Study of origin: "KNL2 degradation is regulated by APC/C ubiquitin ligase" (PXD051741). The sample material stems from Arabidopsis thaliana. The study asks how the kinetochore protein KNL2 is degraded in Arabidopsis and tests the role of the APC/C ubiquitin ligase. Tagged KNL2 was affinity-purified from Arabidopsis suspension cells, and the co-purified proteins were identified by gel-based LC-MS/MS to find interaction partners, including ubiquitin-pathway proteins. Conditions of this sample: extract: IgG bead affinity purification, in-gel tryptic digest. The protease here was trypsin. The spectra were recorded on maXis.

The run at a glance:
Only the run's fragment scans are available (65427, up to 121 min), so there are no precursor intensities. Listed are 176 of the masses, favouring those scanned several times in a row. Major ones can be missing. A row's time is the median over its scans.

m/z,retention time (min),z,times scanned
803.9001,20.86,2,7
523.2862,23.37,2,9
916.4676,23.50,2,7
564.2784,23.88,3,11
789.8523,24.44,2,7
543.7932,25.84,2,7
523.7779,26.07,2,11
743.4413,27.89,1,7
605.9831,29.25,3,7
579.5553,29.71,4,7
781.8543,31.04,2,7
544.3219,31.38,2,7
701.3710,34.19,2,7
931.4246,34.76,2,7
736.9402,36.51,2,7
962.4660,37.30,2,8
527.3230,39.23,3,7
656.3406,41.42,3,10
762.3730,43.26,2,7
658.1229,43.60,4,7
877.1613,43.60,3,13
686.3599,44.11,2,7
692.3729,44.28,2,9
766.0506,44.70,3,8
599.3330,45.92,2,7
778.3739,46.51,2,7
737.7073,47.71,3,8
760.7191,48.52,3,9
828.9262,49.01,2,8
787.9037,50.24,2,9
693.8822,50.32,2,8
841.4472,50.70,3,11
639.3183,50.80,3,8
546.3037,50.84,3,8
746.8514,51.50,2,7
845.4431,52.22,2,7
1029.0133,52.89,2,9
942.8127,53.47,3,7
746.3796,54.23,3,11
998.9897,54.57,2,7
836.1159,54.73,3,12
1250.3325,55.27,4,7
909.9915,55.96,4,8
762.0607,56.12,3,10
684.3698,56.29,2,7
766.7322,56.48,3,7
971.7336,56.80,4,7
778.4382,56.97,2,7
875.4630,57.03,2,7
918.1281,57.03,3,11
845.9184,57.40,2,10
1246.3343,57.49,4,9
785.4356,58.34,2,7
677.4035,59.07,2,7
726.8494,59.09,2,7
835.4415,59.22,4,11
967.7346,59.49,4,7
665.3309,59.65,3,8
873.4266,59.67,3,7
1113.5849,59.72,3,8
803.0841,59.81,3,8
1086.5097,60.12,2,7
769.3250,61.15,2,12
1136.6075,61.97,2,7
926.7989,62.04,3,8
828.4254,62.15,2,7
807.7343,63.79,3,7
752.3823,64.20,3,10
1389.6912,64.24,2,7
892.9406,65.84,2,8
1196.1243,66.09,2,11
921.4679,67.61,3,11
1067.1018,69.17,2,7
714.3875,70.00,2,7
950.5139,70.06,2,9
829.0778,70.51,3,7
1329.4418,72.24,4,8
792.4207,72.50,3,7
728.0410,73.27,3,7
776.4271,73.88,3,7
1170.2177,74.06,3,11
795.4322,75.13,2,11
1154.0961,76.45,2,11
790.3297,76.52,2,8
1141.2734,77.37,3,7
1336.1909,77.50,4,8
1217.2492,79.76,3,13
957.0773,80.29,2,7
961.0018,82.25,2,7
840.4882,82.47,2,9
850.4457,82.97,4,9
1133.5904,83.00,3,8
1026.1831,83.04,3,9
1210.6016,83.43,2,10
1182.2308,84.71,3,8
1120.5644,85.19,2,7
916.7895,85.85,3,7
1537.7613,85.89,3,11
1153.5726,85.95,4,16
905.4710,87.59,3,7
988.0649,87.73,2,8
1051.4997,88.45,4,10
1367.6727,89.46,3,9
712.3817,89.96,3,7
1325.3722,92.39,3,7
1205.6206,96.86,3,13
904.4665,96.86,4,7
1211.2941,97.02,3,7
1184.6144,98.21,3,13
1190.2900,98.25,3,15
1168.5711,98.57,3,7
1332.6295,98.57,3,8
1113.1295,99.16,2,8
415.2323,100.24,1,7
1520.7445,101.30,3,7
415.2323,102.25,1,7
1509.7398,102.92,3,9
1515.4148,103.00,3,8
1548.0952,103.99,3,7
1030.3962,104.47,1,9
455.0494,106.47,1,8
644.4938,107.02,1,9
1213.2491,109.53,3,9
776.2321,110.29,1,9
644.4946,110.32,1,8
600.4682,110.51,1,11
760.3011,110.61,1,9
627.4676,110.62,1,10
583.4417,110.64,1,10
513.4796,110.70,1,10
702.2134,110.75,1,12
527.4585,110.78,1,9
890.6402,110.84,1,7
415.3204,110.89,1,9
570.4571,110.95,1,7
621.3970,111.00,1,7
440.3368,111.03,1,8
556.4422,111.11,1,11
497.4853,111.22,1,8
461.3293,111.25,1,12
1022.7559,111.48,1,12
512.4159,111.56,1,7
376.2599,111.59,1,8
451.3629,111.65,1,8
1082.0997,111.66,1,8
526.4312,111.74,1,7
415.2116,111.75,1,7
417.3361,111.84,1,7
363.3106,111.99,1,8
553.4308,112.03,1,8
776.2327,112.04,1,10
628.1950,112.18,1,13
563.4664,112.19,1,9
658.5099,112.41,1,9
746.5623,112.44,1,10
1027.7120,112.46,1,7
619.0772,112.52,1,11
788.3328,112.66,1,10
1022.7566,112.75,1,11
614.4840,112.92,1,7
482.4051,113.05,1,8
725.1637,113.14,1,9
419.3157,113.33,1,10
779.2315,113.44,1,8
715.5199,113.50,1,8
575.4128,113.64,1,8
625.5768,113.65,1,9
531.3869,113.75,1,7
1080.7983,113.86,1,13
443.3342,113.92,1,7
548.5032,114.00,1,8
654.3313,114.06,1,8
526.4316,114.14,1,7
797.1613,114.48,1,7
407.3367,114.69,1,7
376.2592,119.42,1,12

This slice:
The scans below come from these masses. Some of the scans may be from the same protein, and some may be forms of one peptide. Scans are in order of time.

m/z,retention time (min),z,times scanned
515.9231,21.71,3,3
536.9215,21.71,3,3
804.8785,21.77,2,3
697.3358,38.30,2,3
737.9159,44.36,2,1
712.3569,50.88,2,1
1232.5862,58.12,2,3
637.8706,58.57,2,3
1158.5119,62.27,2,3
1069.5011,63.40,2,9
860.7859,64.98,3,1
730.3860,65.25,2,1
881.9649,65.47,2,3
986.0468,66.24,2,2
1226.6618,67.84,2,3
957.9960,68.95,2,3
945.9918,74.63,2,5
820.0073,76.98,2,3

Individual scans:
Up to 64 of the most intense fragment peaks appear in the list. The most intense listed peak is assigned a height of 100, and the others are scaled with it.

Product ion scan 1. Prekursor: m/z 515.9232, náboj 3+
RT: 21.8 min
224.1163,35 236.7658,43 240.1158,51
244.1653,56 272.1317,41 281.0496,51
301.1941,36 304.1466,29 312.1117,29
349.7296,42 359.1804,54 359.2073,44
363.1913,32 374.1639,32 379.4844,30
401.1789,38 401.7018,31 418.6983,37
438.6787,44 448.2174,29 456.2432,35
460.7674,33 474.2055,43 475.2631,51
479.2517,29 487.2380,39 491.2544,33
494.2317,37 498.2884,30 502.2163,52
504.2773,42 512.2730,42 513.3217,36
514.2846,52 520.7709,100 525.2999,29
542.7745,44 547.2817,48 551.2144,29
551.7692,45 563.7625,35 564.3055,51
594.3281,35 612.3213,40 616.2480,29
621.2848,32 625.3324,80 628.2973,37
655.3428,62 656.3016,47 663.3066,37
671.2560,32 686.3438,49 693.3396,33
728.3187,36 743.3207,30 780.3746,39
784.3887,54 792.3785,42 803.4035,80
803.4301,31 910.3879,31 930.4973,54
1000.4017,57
Matches: unknown

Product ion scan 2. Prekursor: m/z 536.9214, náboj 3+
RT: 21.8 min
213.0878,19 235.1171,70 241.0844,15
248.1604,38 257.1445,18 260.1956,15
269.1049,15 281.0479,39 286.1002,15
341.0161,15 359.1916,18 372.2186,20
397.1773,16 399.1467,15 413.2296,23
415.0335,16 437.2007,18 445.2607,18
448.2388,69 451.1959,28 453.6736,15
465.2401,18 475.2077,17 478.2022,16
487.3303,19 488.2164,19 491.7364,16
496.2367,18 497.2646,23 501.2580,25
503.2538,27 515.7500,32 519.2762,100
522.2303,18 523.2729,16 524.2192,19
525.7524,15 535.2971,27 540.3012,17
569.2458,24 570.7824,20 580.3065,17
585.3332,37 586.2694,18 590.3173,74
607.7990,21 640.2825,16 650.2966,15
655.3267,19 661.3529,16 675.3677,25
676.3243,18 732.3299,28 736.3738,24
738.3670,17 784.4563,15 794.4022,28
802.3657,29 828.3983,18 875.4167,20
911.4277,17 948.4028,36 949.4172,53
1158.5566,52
Matches:
1) SEPHPIGDDAAAAETK (0.90)
Protein: Glucose-6-phosphate/phosphate translocator 1, chloroplastic (GPT1, Q9M5A9)
Fragment annotation: 519.2762 is y5 | 590.3173 is y6 | 448.2388 is y4 | 1158.5566 is y12 | 248.1604 is y2 | 948.4028 is b9 | 451.1959 is b4 | 501.2580 is y5-H2O | 570.7824 is y12-H2O^2 | 437.2007 is y9-H2O^2 | 359.1916 is y3-H2O | 661.3529 is y7

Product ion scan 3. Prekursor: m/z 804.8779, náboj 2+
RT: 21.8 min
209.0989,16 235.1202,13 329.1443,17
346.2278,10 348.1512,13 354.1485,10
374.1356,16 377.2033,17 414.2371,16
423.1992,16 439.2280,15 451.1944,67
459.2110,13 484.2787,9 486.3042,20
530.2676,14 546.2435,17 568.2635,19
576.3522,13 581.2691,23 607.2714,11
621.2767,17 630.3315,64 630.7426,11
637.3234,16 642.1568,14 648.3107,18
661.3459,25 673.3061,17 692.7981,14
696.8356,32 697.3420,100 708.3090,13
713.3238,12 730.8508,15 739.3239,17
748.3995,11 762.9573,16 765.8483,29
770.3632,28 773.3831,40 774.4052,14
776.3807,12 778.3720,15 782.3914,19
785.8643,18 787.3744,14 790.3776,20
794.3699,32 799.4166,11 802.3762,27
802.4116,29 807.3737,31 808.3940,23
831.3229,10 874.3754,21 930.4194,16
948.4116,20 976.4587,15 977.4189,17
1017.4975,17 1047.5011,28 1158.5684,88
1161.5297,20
The same neutral mass as scan 2, in a different charge state and at about the same time. Shared peaks include that scan's b4, b9, y7 and y12.
Matches:
1) SEPHPIGDDAAAAETK (0.90)
Protein: Glucose-6-phosphate/phosphate translocator 1, chloroplastic (GPT1, Q9M5A9)
Fragment annotation: 1158.5684 is y12 | 451.1944 is b4 | 696.8356 is y14^2 | 661.3459 is y7 | 581.2691 is b12^2 | 874.3754 is y9-NH3 | 948.4116 is b9 | 1161.5297 is b12 | 648.3107 is y13^2 | 377.2033 is y3 | 329.1443 is internal DAAA | 930.4194 is y10-H2O | 423.1992 is a4 | 776.3807 is y8

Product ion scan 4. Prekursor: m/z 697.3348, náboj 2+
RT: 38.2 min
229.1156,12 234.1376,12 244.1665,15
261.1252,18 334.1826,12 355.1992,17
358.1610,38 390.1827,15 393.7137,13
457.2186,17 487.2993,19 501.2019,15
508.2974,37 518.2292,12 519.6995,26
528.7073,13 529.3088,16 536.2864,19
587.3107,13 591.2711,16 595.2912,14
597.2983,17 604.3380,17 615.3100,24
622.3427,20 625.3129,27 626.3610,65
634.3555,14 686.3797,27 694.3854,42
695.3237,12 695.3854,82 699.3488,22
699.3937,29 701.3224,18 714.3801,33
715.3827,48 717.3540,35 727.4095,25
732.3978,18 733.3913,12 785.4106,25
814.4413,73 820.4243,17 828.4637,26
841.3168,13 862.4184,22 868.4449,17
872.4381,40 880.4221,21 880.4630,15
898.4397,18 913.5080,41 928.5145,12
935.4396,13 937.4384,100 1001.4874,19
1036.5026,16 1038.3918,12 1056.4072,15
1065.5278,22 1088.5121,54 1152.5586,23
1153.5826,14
Matches:
1) LDEVGYDDVGGVR (0.99)
Protein: Cell division control protein 48 homolog E (CDC48E, Q9LZF6) (or a close relative)
Fragment annotation: 937.4384 is y9 | 358.1610 is b3 | 717.3540 is y7 | 699.3488 is y7-H2O | 880.4221 is y8 | 487.2993 is y5 | 1036.5026 is y10 | 229.1156 is b2

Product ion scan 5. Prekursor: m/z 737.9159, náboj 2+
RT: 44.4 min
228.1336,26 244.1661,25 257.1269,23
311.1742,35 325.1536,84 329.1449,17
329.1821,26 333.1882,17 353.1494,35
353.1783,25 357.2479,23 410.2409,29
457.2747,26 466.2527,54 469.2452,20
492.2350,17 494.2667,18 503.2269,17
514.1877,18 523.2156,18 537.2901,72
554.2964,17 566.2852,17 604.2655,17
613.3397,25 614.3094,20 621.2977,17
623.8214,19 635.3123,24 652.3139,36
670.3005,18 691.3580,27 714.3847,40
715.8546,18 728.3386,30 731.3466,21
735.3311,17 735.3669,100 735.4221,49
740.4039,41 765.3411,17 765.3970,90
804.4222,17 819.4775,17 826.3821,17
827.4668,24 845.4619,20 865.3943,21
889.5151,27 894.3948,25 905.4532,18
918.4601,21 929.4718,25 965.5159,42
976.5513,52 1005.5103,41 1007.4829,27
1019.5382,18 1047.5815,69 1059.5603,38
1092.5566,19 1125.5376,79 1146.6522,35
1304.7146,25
Matches:
1) AVGTVASASQFVLPK (0.99)
Protein: hypothetical protein (AT9943_LOCUS18035, A0A7G2F4B1)
Fragment annotation: 1047.5815 is y10 | 976.5513 is y9 | 311.1742 is b4-H2O | 1146.6522 is y11 | 410.2409 is b5-H2O | 889.5151 is y8 | 228.1336 is b3 | 329.1821 is b4 | 244.1661 is y2 | 1304.7146 is y13 | 357.2479 is y3

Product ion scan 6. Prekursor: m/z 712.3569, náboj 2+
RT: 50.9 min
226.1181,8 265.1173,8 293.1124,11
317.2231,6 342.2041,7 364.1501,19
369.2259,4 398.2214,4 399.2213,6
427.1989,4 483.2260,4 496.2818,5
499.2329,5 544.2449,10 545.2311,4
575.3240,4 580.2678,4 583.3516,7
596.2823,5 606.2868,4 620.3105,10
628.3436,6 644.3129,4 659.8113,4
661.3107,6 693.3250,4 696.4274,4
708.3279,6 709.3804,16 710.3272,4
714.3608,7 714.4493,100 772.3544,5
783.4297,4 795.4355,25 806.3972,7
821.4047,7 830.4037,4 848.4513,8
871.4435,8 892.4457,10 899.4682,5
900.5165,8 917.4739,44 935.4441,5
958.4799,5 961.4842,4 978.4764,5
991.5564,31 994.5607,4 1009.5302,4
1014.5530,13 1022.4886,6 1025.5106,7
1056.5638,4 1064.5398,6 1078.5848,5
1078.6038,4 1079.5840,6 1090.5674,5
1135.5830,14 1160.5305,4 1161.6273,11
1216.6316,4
Matches: no reliable match

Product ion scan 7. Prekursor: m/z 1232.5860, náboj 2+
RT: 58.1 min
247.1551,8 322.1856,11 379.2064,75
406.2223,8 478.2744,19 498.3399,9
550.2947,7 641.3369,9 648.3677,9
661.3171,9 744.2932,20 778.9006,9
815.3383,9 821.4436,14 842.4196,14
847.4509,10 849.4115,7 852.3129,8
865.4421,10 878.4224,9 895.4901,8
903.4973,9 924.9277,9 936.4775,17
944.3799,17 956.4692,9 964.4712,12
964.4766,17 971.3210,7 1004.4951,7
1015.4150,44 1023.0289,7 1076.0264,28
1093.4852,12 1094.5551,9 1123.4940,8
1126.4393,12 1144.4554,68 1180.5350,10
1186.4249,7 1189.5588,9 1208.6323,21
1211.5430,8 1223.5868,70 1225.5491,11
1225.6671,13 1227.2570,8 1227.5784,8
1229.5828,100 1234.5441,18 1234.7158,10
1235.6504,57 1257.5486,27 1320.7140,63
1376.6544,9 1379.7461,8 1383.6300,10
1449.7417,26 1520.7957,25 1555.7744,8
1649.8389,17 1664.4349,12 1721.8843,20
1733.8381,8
Matches:
1) AVVELHTADGTLIEAEAC(+47.98)DVGFR (0.85)
2) none of these (0.15)
Protein: Beta-galactosidase (lacZ, P00722, Escherichia coli)
Fragment annotation: 379.2064 is y3 | 1223.5868 is parent-H2O^2 | 1144.4554 is y10 | 1320.7140 is b13 | 1015.4150 is y9 | 1257.5486 is y11 | 1449.7417 is b14 | 1520.7957 is b15 | 744.2932 is y6 | 478.2744 is y4 | 1649.8389 is b16 | 944.3799 is y8 | 936.4775 is b9 | 821.4436 is b8 | 1126.4393 is y10-H2O | 322.1856 is y2 | 815.3383 is y7 | 1094.5551 is b11

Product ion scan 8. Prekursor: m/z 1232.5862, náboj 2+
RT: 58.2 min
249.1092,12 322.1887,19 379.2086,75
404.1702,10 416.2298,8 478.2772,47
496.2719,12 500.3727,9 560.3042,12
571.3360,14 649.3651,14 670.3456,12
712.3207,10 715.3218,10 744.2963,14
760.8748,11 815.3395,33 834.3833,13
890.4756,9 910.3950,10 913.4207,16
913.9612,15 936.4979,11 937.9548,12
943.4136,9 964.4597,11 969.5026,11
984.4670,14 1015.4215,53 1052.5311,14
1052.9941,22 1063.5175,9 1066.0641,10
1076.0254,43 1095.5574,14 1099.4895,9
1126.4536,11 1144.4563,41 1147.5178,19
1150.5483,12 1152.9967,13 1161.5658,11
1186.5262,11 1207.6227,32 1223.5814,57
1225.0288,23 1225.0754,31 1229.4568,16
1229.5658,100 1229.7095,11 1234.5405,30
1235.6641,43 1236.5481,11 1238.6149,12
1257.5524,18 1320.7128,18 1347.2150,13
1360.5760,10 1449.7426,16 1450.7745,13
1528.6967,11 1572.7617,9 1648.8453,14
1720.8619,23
The same precursor as scan 7 and at about the same time. The peaks in common include that scan's y2, y3, y4, y6, y7, y9, y10 and y11.
Matches:
1) AVVELHTADGTLIEAEAC(+47.98)DVGFR (0.85)
2) none of these (0.15)
Protein: Beta-galactosidase (lacZ, P00722, Escherichia coli)
Fragment annotation: 379.2086 is y3 | 1223.5814 is parent-H2O^2 | 1015.4215 is y9 | 478.2772 is y4 | 1144.4563 is y10 | 815.3395 is y7 | 1207.6227 is b12 | 1720.8619 is b17 | 322.1887 is y2 | 1147.5178 is y21^2 | 1257.5524 is y11 | 1320.7128 is b13 | 1449.7426 is b14 | 744.2963 is y6 | 649.3651 is b6 | 1528.6967 is y14 | 1126.4536 is y10-H2O

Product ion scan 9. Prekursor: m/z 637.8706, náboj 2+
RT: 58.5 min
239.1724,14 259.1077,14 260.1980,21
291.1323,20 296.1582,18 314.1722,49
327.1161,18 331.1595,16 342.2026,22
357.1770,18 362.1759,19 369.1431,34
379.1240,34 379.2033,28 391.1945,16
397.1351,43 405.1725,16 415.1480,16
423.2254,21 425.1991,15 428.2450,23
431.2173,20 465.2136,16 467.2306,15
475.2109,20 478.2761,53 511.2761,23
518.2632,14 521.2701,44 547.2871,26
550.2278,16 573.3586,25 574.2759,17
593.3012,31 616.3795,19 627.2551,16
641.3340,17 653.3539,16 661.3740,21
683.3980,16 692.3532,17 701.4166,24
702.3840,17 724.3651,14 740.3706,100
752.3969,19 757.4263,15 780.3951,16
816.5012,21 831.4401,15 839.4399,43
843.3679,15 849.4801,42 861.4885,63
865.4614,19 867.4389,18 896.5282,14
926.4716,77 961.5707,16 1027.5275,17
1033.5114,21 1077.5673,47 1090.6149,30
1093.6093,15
Matches:
1) LAELFQEIALK (0.99)
Protein: Dicer-like protein 4 (DCL4, P84634)
Fragment annotation: 314.1722 is b3 | 1090.6149 is y9 | 573.3586 is y5 | 701.4166 is y6 | 342.2026 is y6-H2O^2 | 260.1980 is y2 | 296.1582 is b3-H2O | 702.3840 is b6 | 683.3980 is y6-H2O | 961.5707 is y8 | 831.4401 is b7

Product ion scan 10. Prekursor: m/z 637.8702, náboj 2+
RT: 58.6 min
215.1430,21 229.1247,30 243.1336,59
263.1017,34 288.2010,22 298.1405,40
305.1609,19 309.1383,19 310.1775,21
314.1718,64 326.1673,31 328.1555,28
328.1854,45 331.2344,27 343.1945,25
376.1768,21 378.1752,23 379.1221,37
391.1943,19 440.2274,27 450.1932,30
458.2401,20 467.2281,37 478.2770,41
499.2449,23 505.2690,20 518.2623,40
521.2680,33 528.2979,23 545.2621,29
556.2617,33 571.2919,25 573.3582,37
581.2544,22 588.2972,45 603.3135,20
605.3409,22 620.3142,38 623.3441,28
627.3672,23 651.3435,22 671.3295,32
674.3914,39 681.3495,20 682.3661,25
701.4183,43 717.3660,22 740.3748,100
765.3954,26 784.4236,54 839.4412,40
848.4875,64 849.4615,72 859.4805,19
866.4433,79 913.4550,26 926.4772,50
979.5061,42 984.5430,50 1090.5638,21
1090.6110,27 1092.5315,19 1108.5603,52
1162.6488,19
Same precursor as scan 9 and at about the same time. The peaks in common include that scan's b3, y5, y6 and y9.
Matches:
1) LAELFQEIALK (0.90)
Protein: Dicer-like protein 4 (DCL4, P84634)
Fragment annotation: 314.1718 is b3 | 848.4875 is y7 | 701.4183 is y6 | 573.3582 is y5 | 1090.6110 is y9 | 331.2344 is y3

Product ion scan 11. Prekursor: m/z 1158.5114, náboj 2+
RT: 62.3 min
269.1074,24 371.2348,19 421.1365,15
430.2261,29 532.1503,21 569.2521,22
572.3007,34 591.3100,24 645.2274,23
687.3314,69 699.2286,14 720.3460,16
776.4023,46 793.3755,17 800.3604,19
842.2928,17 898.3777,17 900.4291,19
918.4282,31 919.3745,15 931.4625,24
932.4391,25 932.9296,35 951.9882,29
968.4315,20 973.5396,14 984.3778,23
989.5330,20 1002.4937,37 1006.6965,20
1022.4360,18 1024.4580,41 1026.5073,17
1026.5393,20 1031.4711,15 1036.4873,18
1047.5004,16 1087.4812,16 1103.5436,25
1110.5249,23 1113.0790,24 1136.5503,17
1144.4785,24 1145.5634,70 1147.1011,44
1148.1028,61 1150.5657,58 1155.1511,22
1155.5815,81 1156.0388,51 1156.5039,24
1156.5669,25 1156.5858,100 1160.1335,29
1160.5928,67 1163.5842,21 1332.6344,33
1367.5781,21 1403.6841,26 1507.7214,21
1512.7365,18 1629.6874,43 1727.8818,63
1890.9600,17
Matches:
1) TTGVAAADPFATSAAAADDDDLYS (0.90)
Protein: Cell division control protein 48 homolog E (CDC48E, Q9LZF6)
Fragment annotation: 687.3314 is b8 | 1629.6874 is y16 | 1002.4937 is b11 | 572.3007 is b7 | 1332.6344 is b15 | 430.2261 is b5 | 1403.6841 is b16 | 1103.5436 is b12 | 931.4625 is b10 | 984.3778 is y9 | 1367.5781 is y14-H2O | 842.2928 is y7

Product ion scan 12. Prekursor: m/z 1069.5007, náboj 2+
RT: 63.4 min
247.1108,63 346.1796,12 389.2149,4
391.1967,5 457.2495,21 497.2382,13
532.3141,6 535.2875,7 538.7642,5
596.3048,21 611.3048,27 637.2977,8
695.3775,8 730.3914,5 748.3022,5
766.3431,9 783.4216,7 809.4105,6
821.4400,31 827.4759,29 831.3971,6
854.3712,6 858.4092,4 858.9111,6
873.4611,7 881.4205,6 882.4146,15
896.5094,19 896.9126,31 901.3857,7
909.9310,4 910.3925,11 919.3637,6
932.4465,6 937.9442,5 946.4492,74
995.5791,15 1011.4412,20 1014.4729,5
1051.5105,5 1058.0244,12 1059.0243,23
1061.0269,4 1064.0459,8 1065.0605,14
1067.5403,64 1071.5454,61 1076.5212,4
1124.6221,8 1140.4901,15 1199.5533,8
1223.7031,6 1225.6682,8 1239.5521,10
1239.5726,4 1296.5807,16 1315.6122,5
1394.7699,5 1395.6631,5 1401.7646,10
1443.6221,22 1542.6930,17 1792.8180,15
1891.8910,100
Matches:
1) YGLYVVDEANIETHGMVPM (0.99)
Protein: Beta-galactosidase (lacZ, P00722, Escherichia coli)
Fragment annotation: 1891.8910 is b17 | 946.4492 is b17^2 | 247.1108 is y2 | 896.9126 is b16^2 | 1443.6221 is y13 | 596.3048 is b5 | 1542.6930 is y14 | 1792.8180 is b16 | 497.2382 is b4 | 346.1796 is y3 | 695.3775 is b6 | 1199.5533 is y11 | 901.3857 is y8 | 831.3971 is b15^2 | 1014.4729 is y9

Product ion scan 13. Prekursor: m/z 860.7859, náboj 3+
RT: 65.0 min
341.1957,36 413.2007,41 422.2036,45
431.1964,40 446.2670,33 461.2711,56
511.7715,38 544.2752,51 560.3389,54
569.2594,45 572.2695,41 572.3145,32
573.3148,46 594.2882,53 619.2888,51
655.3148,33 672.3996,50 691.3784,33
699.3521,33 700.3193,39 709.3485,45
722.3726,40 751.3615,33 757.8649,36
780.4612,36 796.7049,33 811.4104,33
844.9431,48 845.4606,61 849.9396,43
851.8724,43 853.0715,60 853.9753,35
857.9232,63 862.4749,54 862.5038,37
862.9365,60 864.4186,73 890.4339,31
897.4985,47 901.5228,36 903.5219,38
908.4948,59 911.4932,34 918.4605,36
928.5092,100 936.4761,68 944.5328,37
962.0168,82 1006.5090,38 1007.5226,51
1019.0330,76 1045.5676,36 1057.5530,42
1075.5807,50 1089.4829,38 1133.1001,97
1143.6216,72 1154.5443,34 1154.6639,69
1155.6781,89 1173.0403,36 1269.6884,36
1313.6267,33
Matches:
1) ALMDINESPVYVLLNPAINHTQK (0.90)
Protein: COP9 signalosome complex subunit 6a (CSN6A, Q8W206)
Fragment annotation: 1133.1001 is y20^2 | 962.0168 is y17^2 | 1019.0330 is y18^2 | 845.4606 is y15-NH3^2 | 908.4948 is y8 | 544.2752 is b5 | 1075.5807 is y19^2 | 897.4985 is y16^2 | 413.2007 is internal ESPV | 431.1964 is b4 | 511.7715 is y9^2 | 853.9753 is y15^2

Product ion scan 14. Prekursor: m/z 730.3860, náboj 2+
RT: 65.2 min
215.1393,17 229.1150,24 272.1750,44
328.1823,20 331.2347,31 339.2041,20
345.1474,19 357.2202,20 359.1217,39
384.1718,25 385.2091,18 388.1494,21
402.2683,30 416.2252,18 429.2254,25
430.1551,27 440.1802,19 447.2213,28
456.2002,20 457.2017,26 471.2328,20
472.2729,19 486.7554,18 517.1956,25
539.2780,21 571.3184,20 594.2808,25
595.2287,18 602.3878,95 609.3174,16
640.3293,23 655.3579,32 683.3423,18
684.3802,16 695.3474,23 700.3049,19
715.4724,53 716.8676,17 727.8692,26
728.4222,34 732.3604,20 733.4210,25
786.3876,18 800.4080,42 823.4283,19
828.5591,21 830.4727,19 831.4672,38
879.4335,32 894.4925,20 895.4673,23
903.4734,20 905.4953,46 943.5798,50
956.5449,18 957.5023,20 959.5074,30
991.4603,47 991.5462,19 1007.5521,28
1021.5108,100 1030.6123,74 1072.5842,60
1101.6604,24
Matches:
1) DENASDLLSLAALK (0.99)
Protein: Dicer-like protein 4 (DCL4, P84634)
Fragment annotation: 602.3878 is y6 | 1030.6123 is y10 | 715.4724 is y7 | 943.5798 is y9 | 359.1217 is b3 | 331.2347 is y3 | 402.2683 is y4 | 430.1551 is b4 | 517.1956 is b5 | 1101.6604 is y11 | 828.5591 is y8 | 388.1494 is internal NASD

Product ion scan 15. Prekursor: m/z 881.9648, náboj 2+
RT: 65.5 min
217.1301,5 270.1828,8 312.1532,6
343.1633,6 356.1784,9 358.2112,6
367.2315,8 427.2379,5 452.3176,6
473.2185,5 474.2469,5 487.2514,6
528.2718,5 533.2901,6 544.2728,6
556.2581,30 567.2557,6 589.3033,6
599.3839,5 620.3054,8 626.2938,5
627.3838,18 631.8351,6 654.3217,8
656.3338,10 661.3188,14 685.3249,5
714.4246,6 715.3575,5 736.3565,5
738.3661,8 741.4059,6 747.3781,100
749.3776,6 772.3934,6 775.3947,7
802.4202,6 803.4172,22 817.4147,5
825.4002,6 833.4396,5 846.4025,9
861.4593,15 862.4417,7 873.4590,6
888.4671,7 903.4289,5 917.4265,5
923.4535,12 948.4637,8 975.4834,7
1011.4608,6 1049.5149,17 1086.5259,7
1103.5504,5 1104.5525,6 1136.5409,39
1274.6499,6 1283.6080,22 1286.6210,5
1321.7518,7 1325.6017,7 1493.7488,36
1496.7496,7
Matches:
1) GVLPLFSTDTDSLIER (0.90)
Protein: Uncharacterized protein At2g25800 (At2g25800, O82317)
Fragment annotation: 747.3781 is y13^2 | 1136.5409 is y10 | 1493.7488 is y13 | 1283.6080 is y11 | 627.3838 is b6 | 1049.5149 is y9 | 661.3188 is internal PLFSTD | 270.1828 is b3 | 948.4637 is y8 | 367.2315 is b4 | 738.3661 is y13-H2O^2 | 714.4246 is b7 | 358.2112 is internal PLF | 873.4590 is parent-NH3^2 | 833.4396 is y7 | 715.3575 is y6-NH3

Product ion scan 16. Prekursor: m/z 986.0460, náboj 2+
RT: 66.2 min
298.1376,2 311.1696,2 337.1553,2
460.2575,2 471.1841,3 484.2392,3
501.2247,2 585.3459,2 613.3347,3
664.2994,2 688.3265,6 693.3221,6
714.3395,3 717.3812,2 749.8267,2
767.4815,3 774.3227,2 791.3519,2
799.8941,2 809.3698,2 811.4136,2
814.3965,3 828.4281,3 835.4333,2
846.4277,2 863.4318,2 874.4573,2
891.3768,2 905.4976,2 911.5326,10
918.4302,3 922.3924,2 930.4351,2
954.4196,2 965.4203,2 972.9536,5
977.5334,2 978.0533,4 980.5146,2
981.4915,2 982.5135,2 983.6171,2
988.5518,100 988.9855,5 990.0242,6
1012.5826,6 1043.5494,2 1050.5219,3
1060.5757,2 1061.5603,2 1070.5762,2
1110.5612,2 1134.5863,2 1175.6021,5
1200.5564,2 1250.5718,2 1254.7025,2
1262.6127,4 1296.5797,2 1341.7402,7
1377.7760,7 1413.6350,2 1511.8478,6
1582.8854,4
Matches:
1) QFIAGISELTPDAVQILR (0.90)
Protein: Uncharacterized protein At2g25800 (At2g25800, O82317)
Fragment annotation: 911.5326 is y8 | 1341.7402 is y12 | 1012.5826 is y9 | 1511.8478 is y14 | 1582.8854 is y15 | 613.3347 is b6-NH3 | 828.4281 is b8-H2O | 1254.7025 is y11 | 1043.5494 is b10-NH3 | 1060.5757 is b10 | 977.5334 is parent-NH3^2 | 460.2575 is b4

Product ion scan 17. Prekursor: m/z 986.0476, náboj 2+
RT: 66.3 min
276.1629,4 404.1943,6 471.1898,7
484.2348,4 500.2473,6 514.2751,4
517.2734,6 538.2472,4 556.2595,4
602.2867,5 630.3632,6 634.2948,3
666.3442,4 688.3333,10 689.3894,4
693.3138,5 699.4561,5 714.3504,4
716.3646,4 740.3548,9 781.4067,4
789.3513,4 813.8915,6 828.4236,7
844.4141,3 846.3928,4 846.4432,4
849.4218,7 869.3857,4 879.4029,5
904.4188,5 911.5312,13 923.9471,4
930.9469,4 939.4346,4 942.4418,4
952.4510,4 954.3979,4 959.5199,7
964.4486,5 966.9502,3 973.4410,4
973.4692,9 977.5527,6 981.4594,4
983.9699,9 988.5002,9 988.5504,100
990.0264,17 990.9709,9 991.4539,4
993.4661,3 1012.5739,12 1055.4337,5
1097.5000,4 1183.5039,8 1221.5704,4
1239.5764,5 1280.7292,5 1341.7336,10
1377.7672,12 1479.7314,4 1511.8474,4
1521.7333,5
Same precursor as scan 16 and at about the same time. Recurring here: scan 16's y8, y9, y12 and y14.
Matches:
1) QFIAGISELTPDAVQILR (0.90)
Protein: Uncharacterized protein At2g25800 (At2g25800, O82317)
Fragment annotation: 911.5312 is y8 | 1012.5739 is y9 | 1341.7336 is y12 | 828.4236 is b8-H2O | 959.5199 is b9 | 500.2473 is b5-NH3 | 977.5527 is parent-NH3^2 | 630.3632 is b6 | 517.2734 is b5 | 699.4561 is y6 | 846.4432 is b8 | 1511.8474 is y14

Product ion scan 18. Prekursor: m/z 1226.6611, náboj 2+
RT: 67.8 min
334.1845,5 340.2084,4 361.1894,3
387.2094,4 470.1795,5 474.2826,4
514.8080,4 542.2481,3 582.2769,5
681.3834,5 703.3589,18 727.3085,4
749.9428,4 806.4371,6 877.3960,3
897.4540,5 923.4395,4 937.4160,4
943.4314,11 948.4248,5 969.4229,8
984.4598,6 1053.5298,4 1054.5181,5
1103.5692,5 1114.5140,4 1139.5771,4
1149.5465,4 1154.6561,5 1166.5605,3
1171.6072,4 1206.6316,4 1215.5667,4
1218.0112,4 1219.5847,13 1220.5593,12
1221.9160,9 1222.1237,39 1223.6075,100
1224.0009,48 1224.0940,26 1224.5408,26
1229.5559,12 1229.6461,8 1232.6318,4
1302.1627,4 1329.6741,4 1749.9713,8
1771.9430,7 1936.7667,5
Matches:
1) ITLPANAPISEIESSLLPSTEAAK (0.60)
2) none of these (0.40)
Protein: Dicer-like protein 4 (DCL4, P84634), if the peptide is right
Fragment annotation: 703.3589 is y7 | 1749.9713 is b17 | 1771.9430 is y17 | 681.3834 is b7 | 1232.6318 is y12

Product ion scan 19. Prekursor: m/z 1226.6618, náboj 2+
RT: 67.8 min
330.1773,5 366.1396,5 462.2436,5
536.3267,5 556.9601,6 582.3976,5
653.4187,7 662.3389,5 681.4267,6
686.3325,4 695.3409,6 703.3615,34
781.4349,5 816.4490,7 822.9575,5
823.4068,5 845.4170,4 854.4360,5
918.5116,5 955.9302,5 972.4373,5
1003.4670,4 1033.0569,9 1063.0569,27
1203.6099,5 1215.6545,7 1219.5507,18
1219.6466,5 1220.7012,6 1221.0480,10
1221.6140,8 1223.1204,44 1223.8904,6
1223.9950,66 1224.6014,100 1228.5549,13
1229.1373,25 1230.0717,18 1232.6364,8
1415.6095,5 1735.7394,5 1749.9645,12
Matches:
1) ITLPANAPISEIESSLLPSTEAAK (0.60)
2) none of these (0.40)
Protein: Dicer-like protein 4 (DCL4, P84634), if the peptide is right
Fragment annotation: 703.3615 is y7 | 1063.0569 is y21^2 | 1749.9645 is b17 | 1232.6364 is y12 | 816.4490 is y8 | 1220.7012 is b12 | 686.3325 is y7-NH3

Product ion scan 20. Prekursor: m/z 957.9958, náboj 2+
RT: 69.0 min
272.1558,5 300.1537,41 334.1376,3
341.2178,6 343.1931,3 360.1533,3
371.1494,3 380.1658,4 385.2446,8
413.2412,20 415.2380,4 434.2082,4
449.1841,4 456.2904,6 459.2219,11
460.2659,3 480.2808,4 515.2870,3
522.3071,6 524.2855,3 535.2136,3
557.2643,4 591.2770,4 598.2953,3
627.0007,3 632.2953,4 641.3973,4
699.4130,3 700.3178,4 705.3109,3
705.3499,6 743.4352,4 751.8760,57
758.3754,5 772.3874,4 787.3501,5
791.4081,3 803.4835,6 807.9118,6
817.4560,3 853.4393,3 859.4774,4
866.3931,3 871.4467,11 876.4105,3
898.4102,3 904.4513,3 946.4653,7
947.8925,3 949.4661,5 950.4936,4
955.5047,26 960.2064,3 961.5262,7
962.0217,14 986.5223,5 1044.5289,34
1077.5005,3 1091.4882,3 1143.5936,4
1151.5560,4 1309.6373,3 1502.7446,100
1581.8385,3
Matches:
1) GELIPDFVPLELQDSSR (0.90)
Protein: Dicer-like protein 4 (DCL4, P84634)
Fragment annotation: 1502.7446 is y13 | 751.8760 is y13^2 | 300.1537 is b3 | 1044.5289 is y9 | 413.2412 is b4 | 459.2219 is internal PDFV | 871.4467 is b8 | 385.2446 is a4 | 705.3499 is y6 | 272.1558 is a3 | 949.4661 is parent-NH3^2 | 772.3874 is b7 | 1143.5936 is y10 | 950.4936 is b9-H2O | 360.1533 is internal PDF | 853.4393 is b8-H2O

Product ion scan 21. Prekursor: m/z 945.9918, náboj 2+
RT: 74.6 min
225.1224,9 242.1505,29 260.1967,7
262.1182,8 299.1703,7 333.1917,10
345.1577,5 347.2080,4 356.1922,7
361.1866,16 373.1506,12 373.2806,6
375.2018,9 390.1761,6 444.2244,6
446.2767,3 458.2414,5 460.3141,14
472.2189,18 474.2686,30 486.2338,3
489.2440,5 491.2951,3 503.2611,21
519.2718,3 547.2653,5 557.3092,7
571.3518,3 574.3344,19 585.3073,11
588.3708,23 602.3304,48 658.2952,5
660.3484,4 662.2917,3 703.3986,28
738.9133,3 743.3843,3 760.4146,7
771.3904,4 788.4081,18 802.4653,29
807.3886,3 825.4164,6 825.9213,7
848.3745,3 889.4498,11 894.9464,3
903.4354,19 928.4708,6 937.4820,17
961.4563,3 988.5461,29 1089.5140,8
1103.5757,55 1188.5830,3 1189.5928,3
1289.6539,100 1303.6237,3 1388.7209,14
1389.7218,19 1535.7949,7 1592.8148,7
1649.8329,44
Matches:
1) LQGGFVWDWVDQSLIK (0.99)
Protein: Beta-galactosidase (lacZ, P00722, Escherichia coli)
Fragment annotation: 1289.6539 is y10 | 1103.5757 is y9 | 602.3304 is b6 | 1649.8329 is y14 | 242.1505 is b2 | 988.5461 is y8 | 802.4653 is y7 | 703.3986 is y6 | 588.3708 is y5 | 503.2611 is b5 | 574.3344 is a6 | 1389.7218 is y11 13C | 903.4354 is b8 | 788.4081 is b7 | 937.4820 is parent-NH3^2 | 361.1866 is internal GGFV | 460.3141 is y4 | 1388.7209 is y11 | 585.3073 is b6-NH3 | 889.4498 is y15^2 | 225.1224 is b2-NH3 | 1089.5140 is b9 | 262.1182 is internal GGF | 1535.7949 is y12 | 260.1967 is y2 | 299.1703 is b3 | 760.4146 is a7 | 356.1922 is b4 | 1592.8148 is y13 | 825.9213 is y14^2 13C | 373.2806 is y3 | 390.1761 is internal QGGF | 825.4164 is y14^2 | 1189.5928 is b10 13C | 1188.5830 is b10 | 486.2338 is b5-NH3

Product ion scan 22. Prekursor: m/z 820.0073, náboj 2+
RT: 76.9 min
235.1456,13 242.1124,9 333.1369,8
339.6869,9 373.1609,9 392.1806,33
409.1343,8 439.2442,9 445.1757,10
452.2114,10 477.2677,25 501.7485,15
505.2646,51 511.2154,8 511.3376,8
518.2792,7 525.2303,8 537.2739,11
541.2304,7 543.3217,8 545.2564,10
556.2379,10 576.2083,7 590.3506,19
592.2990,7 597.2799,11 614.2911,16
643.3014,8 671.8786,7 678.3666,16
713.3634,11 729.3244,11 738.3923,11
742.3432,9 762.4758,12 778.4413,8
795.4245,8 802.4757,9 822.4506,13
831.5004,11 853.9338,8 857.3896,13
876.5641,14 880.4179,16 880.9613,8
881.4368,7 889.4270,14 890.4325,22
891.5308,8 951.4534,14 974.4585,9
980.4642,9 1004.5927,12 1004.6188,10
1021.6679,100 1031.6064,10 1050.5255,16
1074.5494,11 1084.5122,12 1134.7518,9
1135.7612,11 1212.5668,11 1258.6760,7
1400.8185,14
Matches:
1) YVELIPEIVPLLIK (0.60)
2) none of these (0.40)
Protein: hypothetical protein (AT9943_LOCUS18035, A0A7G2F4B1), if the peptide is right
Fragment annotation: 1021.6679 is y9 | 505.2646 is b4 | 392.1806 is b3 | 235.1456 is a2 | 1135.7612 is y10 13C | 1134.7518 is y10 | 511.3376 is y9^2

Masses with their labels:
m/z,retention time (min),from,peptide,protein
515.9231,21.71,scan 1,unknown,-
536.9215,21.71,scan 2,SEPHPIGDDAAAAETK,GPT1
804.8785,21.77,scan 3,SEPHPIGDDAAAAETK,GPT1
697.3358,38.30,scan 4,LDEVGYDDVGGVR,CDC48E (or a close relative)
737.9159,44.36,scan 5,AVGTVASASQFVLPK,hypothetical protein (A0A7G2F4B1)
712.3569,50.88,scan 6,unknown,-
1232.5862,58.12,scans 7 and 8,AVVELHTADGTLIEAEAC(+47.98)DVGFR,lacZ
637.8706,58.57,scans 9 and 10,LAELFQEIALK,DCL4
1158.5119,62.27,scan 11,TTGVAAADPFATSAAAADDDDLYS,CDC48E
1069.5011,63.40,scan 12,YGLYVVDEANIETHGMVPM,lacZ
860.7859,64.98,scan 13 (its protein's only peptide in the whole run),ALMDINESPVYVLLNPAINHTQK,CSN6A (rests on one peptide)
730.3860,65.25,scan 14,DENASDLLSLAALK,DCL4
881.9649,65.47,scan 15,GVLPLFSTDTDSLIER,Uncharacterized protein At2g25800 (O82317)
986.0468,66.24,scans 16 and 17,QFIAGISELTPDAVQILR,Uncharacterized protein At2g25800 (O82317)
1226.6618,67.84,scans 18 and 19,ITLPANAPISEIESSLLPSTEAAK (uncertain),"DCL4, if the peptide is right"
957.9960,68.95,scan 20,GELIPDFVPLELQDSSR,DCL4
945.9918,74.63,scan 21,LQGGFVWDWVDQSLIK,lacZ
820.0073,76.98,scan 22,YVELIPEIVPLLIK (uncertain),"hypothetical protein (A0A7G2F4B1), if the peptide is right"

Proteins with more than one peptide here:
- Scans 4 and 11: 2 peptides of Cell division control protein 48 homolog E (CDC48E, Q9LZF6). These scans cover residues 201-213 and 787-810 of its 810 residues. 1 of the peptides could also come from a close relative.
- Scans 7, 8, 12 and 21: 3 peptides of Beta-galactosidase (lacZ, P00722, Escherichia coli). These scans cover residues 312-334, 406-424 and 563-578 of its 1024 residues.
- Scans 9, 10, 14 and 20: 3 peptides of Dicer-like protein 4 (DCL4, P84634). These scans cover residues 452-465, 857-867 and 873-889 of its 1702 residues. Scans 18 and 19 may belong here too.
- Scans 15, 16 and 17: 2 peptides of Uncharacterized protein At2g25800 (At2g25800, O82317). These scans cover residues 537-554 and 918-933 of its 993 residues.